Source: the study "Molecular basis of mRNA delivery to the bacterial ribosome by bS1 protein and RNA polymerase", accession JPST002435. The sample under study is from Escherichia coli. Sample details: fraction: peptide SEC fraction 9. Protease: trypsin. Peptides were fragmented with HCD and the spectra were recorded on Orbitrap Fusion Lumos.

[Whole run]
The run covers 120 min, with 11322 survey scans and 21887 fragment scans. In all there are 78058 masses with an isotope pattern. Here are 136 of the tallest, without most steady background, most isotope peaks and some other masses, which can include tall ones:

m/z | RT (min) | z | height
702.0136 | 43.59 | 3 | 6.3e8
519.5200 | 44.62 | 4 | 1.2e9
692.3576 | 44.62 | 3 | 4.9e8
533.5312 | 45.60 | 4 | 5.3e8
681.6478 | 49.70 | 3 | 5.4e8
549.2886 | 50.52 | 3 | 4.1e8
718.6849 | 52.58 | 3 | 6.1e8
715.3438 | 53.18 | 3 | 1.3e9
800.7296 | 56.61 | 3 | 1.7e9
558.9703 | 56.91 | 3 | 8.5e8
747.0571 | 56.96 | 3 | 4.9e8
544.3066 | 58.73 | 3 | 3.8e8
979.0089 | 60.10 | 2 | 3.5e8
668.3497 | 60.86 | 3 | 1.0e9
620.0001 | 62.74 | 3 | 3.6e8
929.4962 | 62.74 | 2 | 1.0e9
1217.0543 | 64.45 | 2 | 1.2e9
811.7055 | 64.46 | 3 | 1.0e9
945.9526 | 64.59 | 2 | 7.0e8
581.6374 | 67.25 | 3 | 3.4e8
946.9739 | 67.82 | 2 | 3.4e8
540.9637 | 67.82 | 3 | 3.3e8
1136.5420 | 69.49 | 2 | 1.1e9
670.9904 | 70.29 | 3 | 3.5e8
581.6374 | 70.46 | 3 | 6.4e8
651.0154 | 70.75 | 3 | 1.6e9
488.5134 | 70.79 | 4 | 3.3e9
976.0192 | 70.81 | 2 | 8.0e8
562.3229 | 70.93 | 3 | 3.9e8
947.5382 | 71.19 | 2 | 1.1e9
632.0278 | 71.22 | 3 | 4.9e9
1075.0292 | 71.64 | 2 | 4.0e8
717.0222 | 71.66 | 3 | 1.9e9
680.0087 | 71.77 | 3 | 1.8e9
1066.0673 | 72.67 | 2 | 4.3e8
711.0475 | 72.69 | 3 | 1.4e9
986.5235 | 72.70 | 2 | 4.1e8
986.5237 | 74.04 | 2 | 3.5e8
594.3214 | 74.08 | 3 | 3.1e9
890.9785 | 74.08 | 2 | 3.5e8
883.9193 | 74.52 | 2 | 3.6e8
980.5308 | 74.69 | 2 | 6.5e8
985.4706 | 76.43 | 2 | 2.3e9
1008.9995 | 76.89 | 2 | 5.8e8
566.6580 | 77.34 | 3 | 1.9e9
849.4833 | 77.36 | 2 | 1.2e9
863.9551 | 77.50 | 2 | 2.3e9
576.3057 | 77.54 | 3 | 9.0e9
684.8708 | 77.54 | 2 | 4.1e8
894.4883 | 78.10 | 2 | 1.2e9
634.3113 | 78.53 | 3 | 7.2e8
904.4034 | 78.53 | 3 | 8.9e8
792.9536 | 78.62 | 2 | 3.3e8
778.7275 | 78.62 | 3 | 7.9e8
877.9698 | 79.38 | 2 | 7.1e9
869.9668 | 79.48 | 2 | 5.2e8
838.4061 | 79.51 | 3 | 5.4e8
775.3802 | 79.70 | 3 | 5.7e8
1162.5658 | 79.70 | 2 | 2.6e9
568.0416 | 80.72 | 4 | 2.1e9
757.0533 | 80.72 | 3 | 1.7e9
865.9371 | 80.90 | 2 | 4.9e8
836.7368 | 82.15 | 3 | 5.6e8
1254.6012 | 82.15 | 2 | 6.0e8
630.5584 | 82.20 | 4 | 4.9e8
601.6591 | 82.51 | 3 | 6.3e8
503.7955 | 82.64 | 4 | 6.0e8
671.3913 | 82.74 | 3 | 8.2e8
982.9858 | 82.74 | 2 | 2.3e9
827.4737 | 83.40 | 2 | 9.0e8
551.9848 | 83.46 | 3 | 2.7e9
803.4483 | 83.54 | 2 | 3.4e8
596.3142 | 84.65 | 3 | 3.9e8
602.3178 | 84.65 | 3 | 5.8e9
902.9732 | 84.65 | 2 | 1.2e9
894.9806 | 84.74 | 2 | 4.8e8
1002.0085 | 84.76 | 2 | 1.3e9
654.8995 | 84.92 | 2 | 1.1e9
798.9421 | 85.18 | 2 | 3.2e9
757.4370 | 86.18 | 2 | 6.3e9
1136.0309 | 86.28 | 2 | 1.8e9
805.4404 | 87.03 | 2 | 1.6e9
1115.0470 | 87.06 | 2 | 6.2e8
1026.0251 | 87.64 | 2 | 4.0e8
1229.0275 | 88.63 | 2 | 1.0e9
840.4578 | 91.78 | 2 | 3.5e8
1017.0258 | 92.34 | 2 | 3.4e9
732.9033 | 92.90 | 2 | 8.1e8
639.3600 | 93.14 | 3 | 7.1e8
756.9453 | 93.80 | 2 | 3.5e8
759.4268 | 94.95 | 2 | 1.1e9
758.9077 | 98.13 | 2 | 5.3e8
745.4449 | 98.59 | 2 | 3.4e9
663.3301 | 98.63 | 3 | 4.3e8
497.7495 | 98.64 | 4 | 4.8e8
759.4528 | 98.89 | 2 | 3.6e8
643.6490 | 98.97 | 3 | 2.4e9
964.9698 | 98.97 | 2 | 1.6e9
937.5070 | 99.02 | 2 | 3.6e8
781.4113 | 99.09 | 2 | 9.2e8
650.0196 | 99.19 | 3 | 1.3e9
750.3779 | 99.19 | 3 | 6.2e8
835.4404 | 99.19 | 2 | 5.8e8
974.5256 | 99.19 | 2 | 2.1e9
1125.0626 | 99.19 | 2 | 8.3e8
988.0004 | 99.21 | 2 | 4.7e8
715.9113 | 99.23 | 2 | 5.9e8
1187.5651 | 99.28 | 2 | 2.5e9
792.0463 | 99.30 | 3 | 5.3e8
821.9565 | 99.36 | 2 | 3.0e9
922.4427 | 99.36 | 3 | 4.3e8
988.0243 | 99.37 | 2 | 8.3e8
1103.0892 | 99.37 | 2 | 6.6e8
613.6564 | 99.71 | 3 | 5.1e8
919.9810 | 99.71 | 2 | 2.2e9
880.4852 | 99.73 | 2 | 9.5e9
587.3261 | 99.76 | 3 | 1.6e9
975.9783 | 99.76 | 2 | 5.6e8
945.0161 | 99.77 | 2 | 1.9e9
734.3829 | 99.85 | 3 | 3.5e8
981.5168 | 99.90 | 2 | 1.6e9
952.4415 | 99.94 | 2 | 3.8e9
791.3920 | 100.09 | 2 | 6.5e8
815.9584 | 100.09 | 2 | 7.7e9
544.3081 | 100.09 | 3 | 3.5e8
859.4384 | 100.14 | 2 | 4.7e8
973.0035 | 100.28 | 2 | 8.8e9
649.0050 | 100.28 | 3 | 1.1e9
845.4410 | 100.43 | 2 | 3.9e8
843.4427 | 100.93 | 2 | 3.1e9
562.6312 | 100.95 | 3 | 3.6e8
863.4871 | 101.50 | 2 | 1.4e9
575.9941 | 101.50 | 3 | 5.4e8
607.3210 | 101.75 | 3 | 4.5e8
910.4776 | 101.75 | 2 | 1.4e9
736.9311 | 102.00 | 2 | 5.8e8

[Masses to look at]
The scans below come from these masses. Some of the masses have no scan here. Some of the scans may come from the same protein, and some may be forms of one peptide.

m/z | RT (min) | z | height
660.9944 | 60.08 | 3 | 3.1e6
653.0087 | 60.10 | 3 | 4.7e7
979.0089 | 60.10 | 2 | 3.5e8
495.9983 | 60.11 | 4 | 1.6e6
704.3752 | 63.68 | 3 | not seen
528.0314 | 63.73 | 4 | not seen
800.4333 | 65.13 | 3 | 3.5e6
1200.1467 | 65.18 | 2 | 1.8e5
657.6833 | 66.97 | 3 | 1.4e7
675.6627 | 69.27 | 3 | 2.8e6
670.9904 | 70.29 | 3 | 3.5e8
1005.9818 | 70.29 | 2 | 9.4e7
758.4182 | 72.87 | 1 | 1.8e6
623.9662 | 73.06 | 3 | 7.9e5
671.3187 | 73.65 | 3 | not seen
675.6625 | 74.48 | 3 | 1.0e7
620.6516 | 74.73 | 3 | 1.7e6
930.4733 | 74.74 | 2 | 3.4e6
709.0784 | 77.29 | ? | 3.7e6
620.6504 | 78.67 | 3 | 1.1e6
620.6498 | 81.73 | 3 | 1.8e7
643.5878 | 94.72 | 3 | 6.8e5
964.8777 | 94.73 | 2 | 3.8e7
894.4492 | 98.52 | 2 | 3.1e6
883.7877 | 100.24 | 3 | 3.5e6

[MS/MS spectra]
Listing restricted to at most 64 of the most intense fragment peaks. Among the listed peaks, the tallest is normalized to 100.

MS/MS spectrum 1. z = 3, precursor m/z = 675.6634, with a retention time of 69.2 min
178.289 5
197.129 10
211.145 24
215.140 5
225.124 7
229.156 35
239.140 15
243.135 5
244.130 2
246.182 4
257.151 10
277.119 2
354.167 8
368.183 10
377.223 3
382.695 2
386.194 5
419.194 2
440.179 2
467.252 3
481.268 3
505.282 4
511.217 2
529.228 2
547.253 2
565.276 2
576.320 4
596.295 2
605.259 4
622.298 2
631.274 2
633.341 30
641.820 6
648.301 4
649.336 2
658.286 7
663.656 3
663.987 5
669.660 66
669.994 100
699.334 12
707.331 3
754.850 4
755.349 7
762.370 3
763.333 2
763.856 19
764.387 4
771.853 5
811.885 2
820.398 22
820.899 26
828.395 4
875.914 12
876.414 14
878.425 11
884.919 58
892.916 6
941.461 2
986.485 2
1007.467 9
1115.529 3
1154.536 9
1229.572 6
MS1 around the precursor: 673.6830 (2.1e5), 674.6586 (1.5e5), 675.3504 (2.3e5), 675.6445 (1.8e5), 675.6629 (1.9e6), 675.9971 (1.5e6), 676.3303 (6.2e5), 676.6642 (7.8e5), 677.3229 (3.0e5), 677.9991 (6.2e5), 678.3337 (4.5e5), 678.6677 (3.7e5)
Possible identities:
1. E(+14.02)IELEDKFENMGAQMVK: 90%
Peaks accounted for:
IE-CO internal: 215.140
IE-H2O internal: 225.124
a2: 229.156
b2-H2O: 239.140
IE internal: 243.135
DK internal: 244.130
y2: 246.182
b2: 257.151
FE internal: 277.119
b3-H2O: 368.183
y3: 377.223
y7++: 382.695
b3: 386.194
b4-H2O: 481.268
y4: 505.282
b9-H2O++: 565.276
y5: 576.320
b10-H2O++: 622.298
y6: 633.341
y11++: 641.820
precursor-H2O+++: 669.660
precursor-NH3+++: 669.994
y12++: 699.334
y13-H2O++: 754.850
y13-NH3++: 755.349
y13++: 763.856
y7: 764.387
y14-NH3++: 811.885
y14++: 820.398
y14++ M+1: 820.899
y15-H2O++: 875.914
y15-NH3++: 876.414
y8: 878.425
y15++: 884.919
y16++: 941.461
y9: 1007.467
y10: 1154.536

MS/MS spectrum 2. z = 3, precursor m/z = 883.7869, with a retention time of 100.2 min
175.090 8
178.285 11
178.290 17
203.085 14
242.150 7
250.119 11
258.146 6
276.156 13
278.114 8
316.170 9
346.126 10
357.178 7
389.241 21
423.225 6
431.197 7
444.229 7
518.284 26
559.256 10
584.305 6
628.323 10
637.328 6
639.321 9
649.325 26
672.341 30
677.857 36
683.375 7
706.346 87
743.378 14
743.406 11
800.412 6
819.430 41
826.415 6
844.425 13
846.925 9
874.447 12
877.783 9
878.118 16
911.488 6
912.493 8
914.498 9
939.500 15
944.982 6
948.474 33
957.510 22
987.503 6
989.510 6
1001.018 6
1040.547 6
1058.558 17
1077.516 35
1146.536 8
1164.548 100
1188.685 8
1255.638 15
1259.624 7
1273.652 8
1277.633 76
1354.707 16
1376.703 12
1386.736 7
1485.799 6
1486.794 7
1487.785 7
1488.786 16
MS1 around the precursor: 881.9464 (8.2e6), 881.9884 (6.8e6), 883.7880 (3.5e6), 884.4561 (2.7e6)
Possible identities:
1. AMLQDIATLTGGTVISEEIGMELEK: 99%
Peaks accounted for:
a2: 175.090
b2: 203.085
LQ internal: 242.150
y2-H2O: 258.146
y2: 276.156
b3: 316.170
SEE internal: 346.126
LQD internal: 357.178
y3: 389.241
EIGM internal: 431.197
b4: 444.229
y4: 518.284
b5: 559.256
y11++: 639.321
y5: 649.325
b6: 672.341
y6: 706.346
b7: 743.378
y7: 819.430
b8-H2O: 826.415
b8: 844.425
y16++: 846.925
precursor-H2O+++: 877.783
precursor-NH3+++: 878.118
b9-H2O: 939.500
y18-H2O++: 944.982
y8: 948.474
b9: 957.510
y19++: 989.510
b10-H2O: 1040.547
b10: 1058.558
y9: 1077.516
y10-H2O: 1146.536
y10: 1164.548
b13-H2O: 1255.638
y11-H2O: 1259.624
b13: 1273.652
y11: 1277.633
b14-H2O: 1354.707
y12: 1376.703
b15: 1485.799
b15 M+1: 1486.794

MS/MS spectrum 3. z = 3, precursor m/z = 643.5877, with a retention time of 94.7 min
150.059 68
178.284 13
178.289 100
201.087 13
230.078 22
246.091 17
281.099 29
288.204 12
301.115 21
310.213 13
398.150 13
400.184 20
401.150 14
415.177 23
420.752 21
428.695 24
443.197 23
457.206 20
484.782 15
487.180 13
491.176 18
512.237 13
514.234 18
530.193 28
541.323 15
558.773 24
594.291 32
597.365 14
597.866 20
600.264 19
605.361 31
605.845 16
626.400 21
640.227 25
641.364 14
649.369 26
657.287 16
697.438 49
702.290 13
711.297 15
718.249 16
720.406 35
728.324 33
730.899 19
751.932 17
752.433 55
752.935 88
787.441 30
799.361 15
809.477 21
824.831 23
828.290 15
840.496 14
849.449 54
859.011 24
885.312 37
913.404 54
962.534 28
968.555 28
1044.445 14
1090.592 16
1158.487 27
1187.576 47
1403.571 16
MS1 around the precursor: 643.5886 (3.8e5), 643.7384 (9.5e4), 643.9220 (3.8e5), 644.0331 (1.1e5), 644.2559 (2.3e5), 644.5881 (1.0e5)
Possible identities:
1. NDAADLGAAGGMGGMGGMGGMM: 99%
Peaks accounted for:
y1: 150.059
b2: 230.078
GGM internal: 246.091
y2: 281.099
b3: 301.115
b5: 487.180
b6: 600.264
y7: 640.227
b7: 657.287
b8-NH3: 711.297
b8: 728.324
b9: 799.361
y9: 828.290
y10: 885.312
b11: 913.404
b12: 1044.445
b14: 1158.487
b17: 1403.571

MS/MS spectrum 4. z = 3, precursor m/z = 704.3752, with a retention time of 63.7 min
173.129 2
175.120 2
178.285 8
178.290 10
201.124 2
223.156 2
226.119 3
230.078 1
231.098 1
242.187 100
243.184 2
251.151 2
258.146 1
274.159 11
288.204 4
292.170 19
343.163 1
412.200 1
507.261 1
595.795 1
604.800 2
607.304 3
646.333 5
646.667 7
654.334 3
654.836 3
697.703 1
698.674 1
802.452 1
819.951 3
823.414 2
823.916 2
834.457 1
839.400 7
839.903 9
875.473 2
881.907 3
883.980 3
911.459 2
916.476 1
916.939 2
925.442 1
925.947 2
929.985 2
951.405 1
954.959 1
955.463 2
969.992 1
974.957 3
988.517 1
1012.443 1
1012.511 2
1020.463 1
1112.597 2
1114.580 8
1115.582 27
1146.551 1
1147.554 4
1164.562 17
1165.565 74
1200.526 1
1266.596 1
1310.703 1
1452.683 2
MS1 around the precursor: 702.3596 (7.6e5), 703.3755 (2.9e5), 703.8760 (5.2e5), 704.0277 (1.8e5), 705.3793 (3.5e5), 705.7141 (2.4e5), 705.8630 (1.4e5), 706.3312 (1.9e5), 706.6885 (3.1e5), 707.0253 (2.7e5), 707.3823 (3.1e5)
Possible identities:
1. HIDAYKAPTPVDVIEGDIR picked at isotope +2: 75%
Peaks accounted for:
y1: 175.120
a2: 223.156
b2: 251.151
y2: 288.204
b12++: 654.836
precursor-H2O+++: 697.703
b17++: 911.459
y8: 916.476
y17++: 929.985
y10: 1112.597
y12: 1310.703

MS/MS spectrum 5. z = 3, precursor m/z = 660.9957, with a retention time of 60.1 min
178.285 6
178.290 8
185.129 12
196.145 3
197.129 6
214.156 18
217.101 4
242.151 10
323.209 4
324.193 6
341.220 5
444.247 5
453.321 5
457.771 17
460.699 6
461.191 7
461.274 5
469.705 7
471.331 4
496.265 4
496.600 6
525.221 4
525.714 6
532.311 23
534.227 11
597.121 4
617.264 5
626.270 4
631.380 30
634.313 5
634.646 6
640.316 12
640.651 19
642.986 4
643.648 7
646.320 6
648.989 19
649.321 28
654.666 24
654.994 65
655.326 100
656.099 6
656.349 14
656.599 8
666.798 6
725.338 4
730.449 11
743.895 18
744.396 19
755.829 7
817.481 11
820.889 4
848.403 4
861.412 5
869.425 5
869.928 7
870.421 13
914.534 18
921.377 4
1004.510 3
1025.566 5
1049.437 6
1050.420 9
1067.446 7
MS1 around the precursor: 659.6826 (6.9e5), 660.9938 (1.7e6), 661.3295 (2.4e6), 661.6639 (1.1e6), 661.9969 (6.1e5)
Possible identities:
1. QIVLNC(+57.02)GEEPSVVANTVK, carrying an aluminium ion in place of three protons (+23.958 Da) at an undetermined site: 40%
Peaks accounted for:
a2: 214.156
b2: 242.151
b3-H2O: 323.209
b3-NH3: 324.193
b3: 341.220
y4-NH3: 444.247
y9++: 457.771
y4: 461.274
y5: 532.311
y6: 631.380
precursor-H2O+++: 654.994
precursor-NH3+++: 655.326
y7: 730.449
y14-NH3++: 755.829
y8: 817.481
y15++: 820.889
y16-H2O++: 861.412
y16++: 870.421
y9: 914.534
b8-NH3: 921.377
y10-H2O: 1025.566
b9-H2O: 1049.437
b9-NH3: 1050.420
b9: 1067.446

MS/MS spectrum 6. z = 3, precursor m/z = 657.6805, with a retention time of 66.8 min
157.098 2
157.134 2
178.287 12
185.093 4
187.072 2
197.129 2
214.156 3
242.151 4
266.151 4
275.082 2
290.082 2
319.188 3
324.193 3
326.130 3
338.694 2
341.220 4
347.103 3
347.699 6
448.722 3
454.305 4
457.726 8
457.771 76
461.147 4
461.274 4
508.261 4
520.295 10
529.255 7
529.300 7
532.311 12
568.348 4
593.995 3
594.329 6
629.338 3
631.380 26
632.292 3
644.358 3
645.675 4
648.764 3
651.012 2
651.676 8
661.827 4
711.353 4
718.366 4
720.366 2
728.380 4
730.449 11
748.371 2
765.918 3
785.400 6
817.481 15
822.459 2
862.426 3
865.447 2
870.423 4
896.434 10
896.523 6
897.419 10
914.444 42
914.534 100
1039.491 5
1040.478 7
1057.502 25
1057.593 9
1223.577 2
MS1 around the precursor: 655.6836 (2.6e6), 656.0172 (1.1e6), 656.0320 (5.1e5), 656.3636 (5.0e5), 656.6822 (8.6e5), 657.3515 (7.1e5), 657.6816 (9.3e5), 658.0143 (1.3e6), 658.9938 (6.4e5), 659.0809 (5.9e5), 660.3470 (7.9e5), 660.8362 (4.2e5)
Possible identities:
1. QIVLNC(+57.02)GEE(+14.02)PSVVANTVK: 90%
Peaks accounted for:
PS-CO internal: 157.098
PS internal: 185.093
GE internal: 187.072
a2: 214.156
b2: 242.151
NC(+57.02) internal: 275.082
b3-NH3: 324.193
b3: 341.220
C(+57.02)GE internal: 347.103
b4: 454.305
y9++: 457.771
NC(+57.02)GE internal: 461.147
y4: 461.274
y10-H2O++: 520.295
y10++: 529.300
y5: 532.311
b5: 568.348
y6: 631.380
precursor-H2O+++: 651.676
b6-NH3: 711.353
b6: 728.380
y7: 730.449
b7: 785.400
y8: 817.481
y16++: 865.447
b8-H2O: 896.434
y9-H2O: 896.523
b8-NH3: 897.419
b8: 914.444
y9: 914.534
b9-H2O: 1039.491
b9-NH3: 1040.478
b9: 1057.502
y10: 1057.593
b11-H2O: 1223.577

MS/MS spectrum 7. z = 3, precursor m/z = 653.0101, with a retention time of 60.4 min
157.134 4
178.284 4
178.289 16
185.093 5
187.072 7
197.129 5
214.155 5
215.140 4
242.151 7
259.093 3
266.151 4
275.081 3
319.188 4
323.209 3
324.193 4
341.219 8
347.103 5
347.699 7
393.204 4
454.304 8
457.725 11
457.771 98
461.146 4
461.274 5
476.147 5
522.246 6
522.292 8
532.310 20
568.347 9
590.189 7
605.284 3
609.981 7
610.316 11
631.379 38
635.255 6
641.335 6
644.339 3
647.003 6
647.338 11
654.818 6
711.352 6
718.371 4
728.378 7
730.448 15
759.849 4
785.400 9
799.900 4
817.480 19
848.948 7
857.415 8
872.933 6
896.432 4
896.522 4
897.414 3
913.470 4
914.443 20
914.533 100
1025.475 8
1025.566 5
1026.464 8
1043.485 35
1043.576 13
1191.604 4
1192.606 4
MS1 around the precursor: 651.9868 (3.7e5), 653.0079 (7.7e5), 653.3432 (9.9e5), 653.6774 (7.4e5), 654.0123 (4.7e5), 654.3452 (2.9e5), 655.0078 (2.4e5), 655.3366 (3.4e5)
Compared with scan 6, the neutral mass is about 14.01 Da lighter. Shared peaks include that scan's b8, y4, y5, y6, y7, y8, y9 and y9++. Shifted by that mass, divided by the ion's charge: scan 6's b9 to 1043.485, y10 to 1043.576, y10++ to 522.292.
Possible identities:
1. QIVLNC(+57.02)GEEPSVVANTVK: 99%
Peaks accounted for:
PS internal: 185.093
GE internal: 187.072
a2: 214.155
b2: 242.151
EE internal: 259.093
NC(+57.02) internal: 275.081
b3-H2O: 323.209
b3-NH3: 324.193
b3: 341.219
C(+57.02)GE internal: 347.103
b4: 454.304
y9++: 457.771
NC(+57.02)GE internal: 461.146
y4: 461.274
C(+57.02)GEE internal: 476.147
y10++: 522.292
y5: 532.310
b5: 568.347
y6: 631.379
precursor-H2O+++: 647.003
precursor-NH3+++: 647.338
b6-NH3: 711.352
b6: 728.378
y7: 730.448
b7: 785.400
y15-H2O++: 799.900
y8: 817.480
b8-H2O: 896.432
y9-H2O: 896.522
b8-NH3: 897.414
b8: 914.443
y9: 914.533
b9-H2O: 1025.475
y10-H2O: 1025.566
b9-NH3: 1026.464
b9: 1043.485
y10: 1043.576

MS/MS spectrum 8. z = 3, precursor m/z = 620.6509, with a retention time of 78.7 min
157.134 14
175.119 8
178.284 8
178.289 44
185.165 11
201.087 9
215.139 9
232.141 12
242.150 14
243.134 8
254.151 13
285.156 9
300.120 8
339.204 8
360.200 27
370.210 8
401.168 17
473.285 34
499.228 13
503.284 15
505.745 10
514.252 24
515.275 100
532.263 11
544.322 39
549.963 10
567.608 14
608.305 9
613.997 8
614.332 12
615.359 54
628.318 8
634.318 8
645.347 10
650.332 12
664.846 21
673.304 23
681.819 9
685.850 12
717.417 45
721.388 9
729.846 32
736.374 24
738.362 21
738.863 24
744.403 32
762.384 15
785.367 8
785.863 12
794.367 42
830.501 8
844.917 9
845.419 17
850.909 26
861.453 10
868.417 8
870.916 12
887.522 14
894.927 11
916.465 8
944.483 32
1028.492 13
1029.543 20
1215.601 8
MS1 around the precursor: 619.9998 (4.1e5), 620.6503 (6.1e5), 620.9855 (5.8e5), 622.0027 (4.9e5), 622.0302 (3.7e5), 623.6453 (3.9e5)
Possible identities:
1. DTTTIIDGVGE(+14.02)EAAIQGR: 85%
Peaks accounted for:
y1: 175.119
y2: 232.141
b3-H2O: 300.120
y3: 360.200
AIQG internal: 370.210
b4-H2O: 401.168
y4: 473.285
b5-H2O: 514.252
b5: 532.263
y5: 544.322
y12++: 608.305
y6: 615.359
b6: 645.347
y13++: 664.846
y14++: 721.388
y7: 744.403
b9: 916.465
y9: 944.483
y12: 1215.601

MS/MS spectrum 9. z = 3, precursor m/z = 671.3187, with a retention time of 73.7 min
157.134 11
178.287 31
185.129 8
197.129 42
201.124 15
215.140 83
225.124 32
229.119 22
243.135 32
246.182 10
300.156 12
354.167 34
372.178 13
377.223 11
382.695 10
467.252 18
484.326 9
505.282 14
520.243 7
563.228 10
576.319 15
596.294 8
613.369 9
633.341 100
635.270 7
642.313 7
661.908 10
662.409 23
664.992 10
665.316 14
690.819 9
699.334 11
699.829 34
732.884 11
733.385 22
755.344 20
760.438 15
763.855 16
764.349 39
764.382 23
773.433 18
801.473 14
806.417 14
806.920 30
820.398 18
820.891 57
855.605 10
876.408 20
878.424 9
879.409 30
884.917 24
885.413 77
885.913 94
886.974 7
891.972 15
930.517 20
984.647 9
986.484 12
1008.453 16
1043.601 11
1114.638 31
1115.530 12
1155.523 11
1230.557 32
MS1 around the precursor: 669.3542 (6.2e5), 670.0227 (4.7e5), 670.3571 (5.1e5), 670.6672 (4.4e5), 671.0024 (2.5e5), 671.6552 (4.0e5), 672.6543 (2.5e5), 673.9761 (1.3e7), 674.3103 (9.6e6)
Compared with scan 1, this peptide measures about 13.03 Da lighter. The peaks in common include that scan's y2, y3, y4, y5, y6, y7 and y7++.
Possible identities:
1. EIELEDKFEN(+0.98)MGAQMVK: 99%
Peaks accounted for:
a2: 215.140
b2-H2O: 225.124
b2: 243.135
y2: 246.182
b3-H2O: 354.167
b3: 372.178
y3: 377.223
y7++: 382.695
b4-H2O: 467.252
y4: 505.282
EDKF internal: 520.243
y5: 576.319
b5-H2O: 596.294
y6: 633.341
y11++: 642.313
precursor-H2O+++: 665.316
y12-H2O++: 690.819
y12++: 699.829
y13-H2O++: 755.344
y13++: 764.349
y7: 764.382
y14++: 820.891
y15-H2O++: 876.408
y8: 879.409
y15++: 885.413
y15++ M+1: 885.913
b8-H2O: 986.484
y9: 1008.453
b9-H2O: 1115.530
y10: 1155.523
b10-H2O: 1230.557

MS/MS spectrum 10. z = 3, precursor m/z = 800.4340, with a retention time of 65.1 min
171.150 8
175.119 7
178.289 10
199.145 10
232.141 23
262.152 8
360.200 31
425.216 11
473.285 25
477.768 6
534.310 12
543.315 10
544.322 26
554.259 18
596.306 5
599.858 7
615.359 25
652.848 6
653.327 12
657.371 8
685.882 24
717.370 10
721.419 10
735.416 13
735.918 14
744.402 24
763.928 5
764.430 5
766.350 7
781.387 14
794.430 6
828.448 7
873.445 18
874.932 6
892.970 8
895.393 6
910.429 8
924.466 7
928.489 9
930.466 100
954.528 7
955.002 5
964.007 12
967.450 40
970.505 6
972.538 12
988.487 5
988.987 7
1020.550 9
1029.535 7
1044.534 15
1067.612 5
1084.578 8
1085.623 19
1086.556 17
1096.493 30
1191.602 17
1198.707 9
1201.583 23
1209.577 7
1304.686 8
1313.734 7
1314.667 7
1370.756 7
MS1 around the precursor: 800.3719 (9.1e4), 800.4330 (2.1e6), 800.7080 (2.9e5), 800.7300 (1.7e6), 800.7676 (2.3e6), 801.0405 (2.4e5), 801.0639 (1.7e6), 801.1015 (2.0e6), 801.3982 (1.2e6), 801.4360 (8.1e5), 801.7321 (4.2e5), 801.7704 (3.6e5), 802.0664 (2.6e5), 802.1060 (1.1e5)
Against scan 8, this peptide measures about 539.35 Da heavier. Shared peaks include scan 8's y1, y2, y3, y4, y5, y6 and y7.
Possible identities:
1. VVINKDTTTIIDGVGEEAAIQGR: 99%
Peaks accounted for:
a2: 171.150
y1: 175.119
b2: 199.145
y2: 232.141
y3: 360.200
y4: 473.285
b9-H2O++: 477.768
b10-H2O++: 534.310
b10++: 543.315
y5: 544.322
b11++: 599.858
y6: 615.359
b12++: 657.371
b13++: 685.882
b14++: 735.416
b14++ M+1: 735.918
y7: 744.402
b15++: 763.928
b15++ M+1: 764.430
precursor-H2O+++: 794.430
b16++: 828.448
y8: 873.445
b17++: 892.970
b18++: 928.489
y9: 930.466
b9-H2O: 954.528
b19-H2O++: 955.002
b19++: 964.007
b9: 972.538
b20++: 1020.550
y10: 1029.535
y20++: 1044.534
b10-H2O: 1067.612
b21++: 1084.578
b10: 1085.623
y11: 1086.556
b11: 1198.707
y12: 1201.583
b12: 1313.734
y13: 1314.667
b13: 1370.756
Looks chimeric with: KATIVNAGSSDFLEGEQVEYSR (3+, m/z 800.73): y2 262.152, y3 425.216, y4 554.259, y5 653.327, y6 781.387, y7 910.429, y8 967.450, y9 1096.493, b12 1191.602, y10 1209.577, b13 1304.686

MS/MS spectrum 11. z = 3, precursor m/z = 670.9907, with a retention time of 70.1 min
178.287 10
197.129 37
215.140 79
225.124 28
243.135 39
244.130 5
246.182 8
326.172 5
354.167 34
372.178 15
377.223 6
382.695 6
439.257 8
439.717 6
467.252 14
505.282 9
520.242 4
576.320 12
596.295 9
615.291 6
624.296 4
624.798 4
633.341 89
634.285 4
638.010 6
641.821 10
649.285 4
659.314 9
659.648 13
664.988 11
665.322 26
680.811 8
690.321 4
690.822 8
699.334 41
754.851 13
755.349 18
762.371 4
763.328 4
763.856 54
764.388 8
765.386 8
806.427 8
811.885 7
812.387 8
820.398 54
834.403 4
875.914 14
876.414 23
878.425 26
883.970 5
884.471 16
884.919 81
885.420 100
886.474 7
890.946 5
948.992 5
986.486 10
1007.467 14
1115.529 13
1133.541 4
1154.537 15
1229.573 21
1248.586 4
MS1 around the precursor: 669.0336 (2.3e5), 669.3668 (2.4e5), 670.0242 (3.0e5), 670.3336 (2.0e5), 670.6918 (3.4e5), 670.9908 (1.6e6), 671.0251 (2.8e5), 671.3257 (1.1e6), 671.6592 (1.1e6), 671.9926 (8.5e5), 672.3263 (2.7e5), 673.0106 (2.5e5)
Compared with scan 9, this peptide measures about 0.98 Da lighter. Shared peaks include that scan's b3, y2, y3, y4, y5, y6, y7 and y7++. Shifted by that mass, divided by the ion's charge: that scan's y8 to 878.425, y9 to 1007.467, y10 to 1154.537, y11++ to 641.821, y12++ to 699.334.
Possible identities:
1. EIELEDKFENMGAQMVK: 99%
Peaks accounted for:
a2: 215.140
b2-H2O: 225.124
b2: 243.135
DK internal: 244.130
y2: 246.182
b3-H2O: 354.167
b3: 372.178
y3: 377.223
y7++: 382.695
y8++: 439.717
b4-H2O: 467.252
y4: 505.282
EDKF internal: 520.242
y5: 576.320
b5-H2O: 596.295
b10-H2O++: 615.291
b10++: 624.296
b10++ M+1: 624.798
y6: 633.341
y11++: 641.821
precursor-H2O+++: 664.988
precursor-NH3+++: 665.322
b11-H2O++: 680.811
y12-NH3++: 690.822
y12++: 699.334
y13-H2O++: 754.851
y13-NH3++: 755.349
y13++: 763.856
y7: 764.388
y14-NH3++: 811.885
y14-NH3++ M+1: 812.387
y14++: 820.398
y15-H2O++: 875.914
y15-NH3++: 876.414
y8: 878.425
y15++: 884.919
y15++ M+1: 885.420
b8-H2O: 986.486
y9: 1007.467
b9-H2O: 1115.529
b9: 1133.541
y10: 1154.537
b10-H2O: 1229.573

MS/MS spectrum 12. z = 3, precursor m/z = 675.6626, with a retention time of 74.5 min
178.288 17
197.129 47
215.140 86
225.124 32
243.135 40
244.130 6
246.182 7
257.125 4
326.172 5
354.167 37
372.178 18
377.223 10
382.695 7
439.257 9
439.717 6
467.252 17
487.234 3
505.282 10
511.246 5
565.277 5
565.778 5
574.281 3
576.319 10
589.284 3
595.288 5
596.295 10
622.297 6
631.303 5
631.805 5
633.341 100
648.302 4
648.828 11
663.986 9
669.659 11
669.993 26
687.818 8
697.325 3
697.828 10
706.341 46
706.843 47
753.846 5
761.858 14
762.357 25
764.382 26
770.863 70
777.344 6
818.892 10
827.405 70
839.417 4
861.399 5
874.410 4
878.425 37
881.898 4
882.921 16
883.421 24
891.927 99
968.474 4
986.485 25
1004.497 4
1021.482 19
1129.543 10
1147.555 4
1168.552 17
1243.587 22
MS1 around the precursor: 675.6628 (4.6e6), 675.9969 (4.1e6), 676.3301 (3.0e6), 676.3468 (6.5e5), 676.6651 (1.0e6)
The same precursor as scan 1, but 5 min later. A modification may sit on another residue here, which would move the fragments between the two sites. Recurring here: scan 1's y2, y3, y4, y5, y6, y7, y7++ and y8.
Possible identities:
1. EIELEDKFE(+14.02)NMGAQMVK: 90%
Peaks accounted for:
a2: 215.140
b2-H2O: 225.124
b2: 243.135
DK internal: 244.130
y2: 246.182
GAQ internal: 257.125
b3-H2O: 354.167
b3: 372.178
y3: 377.223
y7++: 382.695
y8++: 439.717
b4-H2O: 467.252
y4: 505.282
y9++: 511.246
b9-H2O++: 565.277
b9-H2O++ M+1: 565.778
b9++: 574.281
y5: 576.319
b5-H2O: 596.295
b10-H2O++: 622.297
b10++: 631.303
b10++ M+1: 631.805
y6: 633.341
y11++: 648.828
precursor-H2O+++: 669.659
precursor-NH3+++: 669.993
b11-H2O++: 687.818
y12-NH3++: 697.828
y12++: 706.341
y12++ M+1: 706.843
y13-H2O++: 761.858
y13-NH3++: 762.357
y7: 764.382
y13++: 770.863
y14-NH3++: 818.892
y14++: 827.405
b7-H2O: 839.417
y8-NH3: 861.399
y8: 878.425
b15-NH3++: 881.898
y15-H2O++: 882.921
y15-NH3++: 883.421
y15++: 891.927
b8-H2O: 986.485
b8: 1004.497
y9: 1021.482
b9-H2O: 1129.543
b9: 1147.555
y10: 1168.552
b10-H2O: 1243.587

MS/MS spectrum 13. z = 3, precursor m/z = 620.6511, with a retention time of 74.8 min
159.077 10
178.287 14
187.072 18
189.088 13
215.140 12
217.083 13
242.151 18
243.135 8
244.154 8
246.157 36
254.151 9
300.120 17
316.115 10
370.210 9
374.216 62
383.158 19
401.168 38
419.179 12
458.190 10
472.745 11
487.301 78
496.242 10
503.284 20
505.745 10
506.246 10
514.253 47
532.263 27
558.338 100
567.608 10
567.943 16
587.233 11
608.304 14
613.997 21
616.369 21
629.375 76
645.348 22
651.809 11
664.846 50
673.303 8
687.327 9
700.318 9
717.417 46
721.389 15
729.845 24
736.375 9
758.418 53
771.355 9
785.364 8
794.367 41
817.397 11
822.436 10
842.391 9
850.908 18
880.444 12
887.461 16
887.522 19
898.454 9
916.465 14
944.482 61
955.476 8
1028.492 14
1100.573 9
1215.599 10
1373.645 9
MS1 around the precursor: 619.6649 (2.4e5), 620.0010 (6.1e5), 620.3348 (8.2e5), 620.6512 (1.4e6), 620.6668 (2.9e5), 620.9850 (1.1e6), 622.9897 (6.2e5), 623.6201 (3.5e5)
Same precursor as scan 8, but 4 min earlier. A modification may sit on another residue here, which would move the fragments between the two sites. The peaks in common include that scan's b5, b6, b9, y9, y12, y12++, y13++ and y14++.
Possible identities:
1. DTTTIIDGVGEEAAIQGR(+14.02): 90%
Peaks accounted for:
GE-CO internal: 159.077
GE internal: 187.072
a2: 189.088
TI internal: 215.140
b2: 217.083
IQ internal: 242.151
y4++: 244.154
y2: 246.157
b3-H2O: 300.120
GEE internal: 316.115
AIQG internal: 370.210
y3: 374.216
b4-H2O: 401.168
b4: 419.179
y9++: 472.745
y4: 487.301
b5-H2O: 514.253
b5: 532.263
y5: 558.338
y12++: 608.304
y6: 629.375
b6: 645.348
y13++: 664.846
y14++: 721.389
y7: 758.418
b8: 817.397
y16++: 822.436
y8: 887.461
b9-H2O: 898.454
b9: 916.465
y9: 944.482
b10-H2O: 955.476
y11: 1100.573
y12: 1215.599
b14: 1373.645

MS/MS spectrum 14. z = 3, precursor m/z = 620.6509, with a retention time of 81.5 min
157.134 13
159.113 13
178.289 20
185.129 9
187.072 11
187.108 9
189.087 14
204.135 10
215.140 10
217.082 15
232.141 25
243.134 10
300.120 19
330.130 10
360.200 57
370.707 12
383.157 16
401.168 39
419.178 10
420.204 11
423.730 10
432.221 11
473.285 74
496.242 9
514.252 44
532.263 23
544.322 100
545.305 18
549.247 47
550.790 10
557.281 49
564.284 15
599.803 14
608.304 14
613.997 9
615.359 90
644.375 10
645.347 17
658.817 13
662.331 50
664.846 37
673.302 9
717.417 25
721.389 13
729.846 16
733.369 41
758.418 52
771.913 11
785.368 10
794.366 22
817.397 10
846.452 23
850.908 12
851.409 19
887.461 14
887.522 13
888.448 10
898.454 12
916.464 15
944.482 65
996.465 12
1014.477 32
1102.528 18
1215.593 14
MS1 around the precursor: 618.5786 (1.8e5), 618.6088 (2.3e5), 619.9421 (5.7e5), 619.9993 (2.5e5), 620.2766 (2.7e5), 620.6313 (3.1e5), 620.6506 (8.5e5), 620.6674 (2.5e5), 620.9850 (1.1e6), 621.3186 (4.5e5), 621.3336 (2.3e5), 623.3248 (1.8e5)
Same precursor as scan 8, but 3 min later. A modification may sit on another residue here, which would move the fragments between the two sites. Recurring here: that scan's y4, y5, y6, y9, y12, y12++, y13++ and y14++.
Possible identities:
1. DTTTIIDGVGEE(+14.02)AAIQGR: 90%
Peaks accounted for:
AI-CO internal: 157.134
AI internal: 185.129
GE internal: 187.072
a2: 189.087
TI internal: 215.140
b2: 217.082
y2: 232.141
b3-H2O: 300.120
GEE(+14.02) internal: 330.130
y3: 360.200
y7-H2O++: 370.707
b4-H2O: 401.168
b4: 419.178
y4: 473.285
b5-H2O: 514.252
b5: 532.263
y5: 544.322
y11++: 550.790
y12++: 608.304
y6: 615.359
b6: 645.347
y13++: 664.846
y14++: 721.389
y7: 758.418
y15++: 771.913
b8: 817.397
y8: 887.461
b9-H2O: 898.454
b9: 916.464
y9: 944.482
b11: 1102.528
y12: 1215.593

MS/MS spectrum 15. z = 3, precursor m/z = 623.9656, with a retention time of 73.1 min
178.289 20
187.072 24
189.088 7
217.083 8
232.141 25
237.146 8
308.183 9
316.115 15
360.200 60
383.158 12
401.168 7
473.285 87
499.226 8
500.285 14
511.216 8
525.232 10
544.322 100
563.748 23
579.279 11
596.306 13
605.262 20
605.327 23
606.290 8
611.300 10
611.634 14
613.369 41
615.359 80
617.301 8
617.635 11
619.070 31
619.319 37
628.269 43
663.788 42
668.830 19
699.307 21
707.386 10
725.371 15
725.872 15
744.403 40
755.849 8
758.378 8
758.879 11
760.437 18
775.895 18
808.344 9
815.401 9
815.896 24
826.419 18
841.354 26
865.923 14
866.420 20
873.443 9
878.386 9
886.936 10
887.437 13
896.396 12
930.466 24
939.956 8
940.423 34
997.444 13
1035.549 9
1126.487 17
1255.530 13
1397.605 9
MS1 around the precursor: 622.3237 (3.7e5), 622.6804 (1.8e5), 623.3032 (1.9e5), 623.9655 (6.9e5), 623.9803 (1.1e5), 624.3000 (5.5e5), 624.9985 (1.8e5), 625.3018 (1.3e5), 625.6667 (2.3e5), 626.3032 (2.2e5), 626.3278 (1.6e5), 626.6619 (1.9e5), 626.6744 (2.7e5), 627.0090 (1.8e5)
Relative to scan 8, the neutral mass is about 9.94 Da heavier. The peaks in common include that scan's y2, y3, y4, y5, y6 and y7.
Possible identities:
1. DTTTIIDGVGEEAAIQGR plus an aluminium ion in place of three protons (+23.958 Da), site not determined: 90%
Peaks accounted for:
GE internal: 187.072
a2: 189.088
b2: 217.083
y2: 232.141
y4++: 237.146
y6++: 308.183
GEE internal: 316.115
y3: 360.200
b4-H2O: 401.168
y4: 473.285
y5: 544.322
y6: 615.359
y7: 744.403
b8: 841.354
y8: 873.443
y9: 930.466
b9: 940.423
b10: 997.444
b11: 1126.487
b12: 1255.530
b14: 1397.605

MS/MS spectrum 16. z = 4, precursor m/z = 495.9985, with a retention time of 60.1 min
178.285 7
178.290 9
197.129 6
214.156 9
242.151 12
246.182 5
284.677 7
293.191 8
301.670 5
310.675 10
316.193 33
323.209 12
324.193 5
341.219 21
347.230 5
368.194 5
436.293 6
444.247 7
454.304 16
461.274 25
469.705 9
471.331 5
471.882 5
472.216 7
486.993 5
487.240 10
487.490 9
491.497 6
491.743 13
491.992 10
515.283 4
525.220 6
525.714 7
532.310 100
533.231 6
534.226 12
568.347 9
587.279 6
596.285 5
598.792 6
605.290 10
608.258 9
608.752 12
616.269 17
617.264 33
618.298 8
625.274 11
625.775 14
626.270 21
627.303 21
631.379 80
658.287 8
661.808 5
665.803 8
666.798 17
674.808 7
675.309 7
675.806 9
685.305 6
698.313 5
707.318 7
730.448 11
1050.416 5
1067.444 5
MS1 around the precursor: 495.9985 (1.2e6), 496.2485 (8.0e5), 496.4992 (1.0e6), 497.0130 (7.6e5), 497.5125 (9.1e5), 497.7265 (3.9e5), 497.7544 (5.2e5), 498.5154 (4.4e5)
Against scan 7, this peptide measures about 23.96 Da heavier. Shared peaks include scan 7's b2, b3, b4, b5, y4, y5, y6 and y7. Moved by the same mass: scan 7's b9 to 1067.444.
Possible identities:
1. QIVLNC(+57.02)GEEPSVVANTVK with an aluminium ion in place of three protons (+23.958 Da) (unlocalised): 90%
Peaks accounted for:
a2: 214.156
b2: 242.151
y2: 246.182
y6++: 316.193
b3-H2O: 323.209
b3-NH3: 324.193
b3: 341.219
y3: 347.230
b4-H2O: 436.293
y4-NH3: 444.247
b4: 454.304
y4: 461.274
precursor-H2O++++: 491.497
precursor-NH3++++: 491.743
precursor-NH3++++ M+1: 491.992
y5-NH3: 515.283
y5: 532.310
b5: 568.347
y11++: 598.792
y12-H2O++: 618.298
y12++: 627.303
y6: 631.379
y13-H2O++: 698.313
y13++: 707.318
y7: 730.448
b9-NH3: 1050.416
b9: 1067.444

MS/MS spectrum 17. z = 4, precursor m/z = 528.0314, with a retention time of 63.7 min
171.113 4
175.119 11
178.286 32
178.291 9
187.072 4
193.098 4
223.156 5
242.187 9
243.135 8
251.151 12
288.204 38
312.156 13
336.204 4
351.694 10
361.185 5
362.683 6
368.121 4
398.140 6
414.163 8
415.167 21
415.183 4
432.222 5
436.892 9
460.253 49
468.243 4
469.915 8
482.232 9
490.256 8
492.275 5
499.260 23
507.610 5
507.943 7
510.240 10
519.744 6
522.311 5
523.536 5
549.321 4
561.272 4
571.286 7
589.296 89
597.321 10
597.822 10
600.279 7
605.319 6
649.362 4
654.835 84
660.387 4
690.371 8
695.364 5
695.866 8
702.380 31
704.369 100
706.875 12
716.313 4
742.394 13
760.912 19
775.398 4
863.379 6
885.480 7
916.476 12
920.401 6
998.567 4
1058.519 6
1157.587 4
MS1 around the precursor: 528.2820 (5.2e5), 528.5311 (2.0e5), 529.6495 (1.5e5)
Possible identities:
1. HIDAYKAPTPVDVIEGDIR: 99%
Peaks accounted for:
y1: 175.119
DA internal: 187.072
a2: 223.156
IE internal: 243.135
b2: 251.151
y2: 288.204
PVD internal: 312.156
y6++: 351.694
IEGD internal: 415.183
b12+++: 436.892
y4: 460.253
b13+++: 469.915
b9-H2O++: 490.256
b9++: 499.260
b14+++: 507.610
b14+++ M+1: 507.943
y5-H2O: 571.286
y5: 589.296
b11++: 597.321
b11++ M+1: 597.822
b5: 600.279
b12++: 654.835
b13-H2O++: 695.364
y6: 702.380
b13++: 704.369
b14++: 760.912
y8: 916.476

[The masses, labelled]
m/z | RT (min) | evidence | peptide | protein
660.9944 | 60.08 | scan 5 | QIVLNC(+57.02)GEEPSVVANTVK and an aluminium ion in place of three protons (+23.958 Da), position not fixed by the fragments (only a guess) | groEL, if the peptide is right
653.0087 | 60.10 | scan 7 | QIVLNC(+57.02)GEEPSVVANTVK | groEL
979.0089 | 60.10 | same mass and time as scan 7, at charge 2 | QIVLNC(+57.02)GEEPSVVANTVK | groEL
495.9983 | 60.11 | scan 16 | QIVLNC(+57.02)GEEPSVVANTVK and an aluminium ion in place of three protons (+23.958 Da), position not fixed by the fragments | groEL
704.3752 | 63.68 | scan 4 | HIDAYKAPTPVDVIEGDIR picked at isotope +2 (uncertain) | cmoA, if the peptide is right
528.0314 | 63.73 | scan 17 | HIDAYKAPTPVDVIEGDIR | cmoA
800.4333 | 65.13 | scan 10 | VVINKDTTTIIDGVGEEAAIQGR | groEL
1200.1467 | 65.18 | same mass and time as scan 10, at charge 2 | VVINKDTTTIIDGVGEEAAIQGR | groEL
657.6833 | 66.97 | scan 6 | QIVLNC(+57.02)GEE(+14.02)PSVVANTVK | groEL
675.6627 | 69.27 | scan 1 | E(+14.02)IELEDKFENMGAQMVK | groEL
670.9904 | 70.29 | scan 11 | EIELEDKFENMGAQMVK | groEL
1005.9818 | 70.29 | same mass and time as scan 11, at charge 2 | EIELEDKFENMGAQMVK | groEL
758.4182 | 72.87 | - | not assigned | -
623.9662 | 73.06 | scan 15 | DTTTIIDGVGEEAAIQGR plus an aluminium ion in place of three protons (+23.958 Da), site not determined | groEL
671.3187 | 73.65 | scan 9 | EIELEDKFEN(+0.98)MGAQMVK | groEL
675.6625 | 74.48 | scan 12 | EIELEDKFE(+14.02)NMGAQMVK | groEL
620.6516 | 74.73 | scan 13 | DTTTIIDGVGEEAAIQGR(+14.02) | groEL
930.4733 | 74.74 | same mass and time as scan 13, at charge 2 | DTTTIIDGVGEEAAIQGR(+14.02) | groEL
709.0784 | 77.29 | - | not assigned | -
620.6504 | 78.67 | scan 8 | DTTTIIDGVGE(+14.02)EAAIQGR | groEL
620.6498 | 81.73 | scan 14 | DTTTIIDGVGEE(+14.02)AAIQGR | groEL
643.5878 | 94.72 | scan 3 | NDAADLGAAGGMGGMGGMGGMM | groEL
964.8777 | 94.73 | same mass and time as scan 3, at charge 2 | NDAADLGAAGGMGGMGGMGGMM | groEL
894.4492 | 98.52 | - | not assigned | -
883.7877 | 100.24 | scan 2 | AMLQDIATLTGGTVISEEIGMELEK | groEL

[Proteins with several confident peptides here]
- Scans 1, 2, 3, 6, 7, 8, 9, 10, 11, 12, 13, 14, 15 and 16: 6 peptides of Chaperonin GroEL (groEL, P0A6F7). These scans cover residues 59-75, 287-311, 323-345, 453-470 and 527-548 of its 548 residues. Scan 5 may belong here too.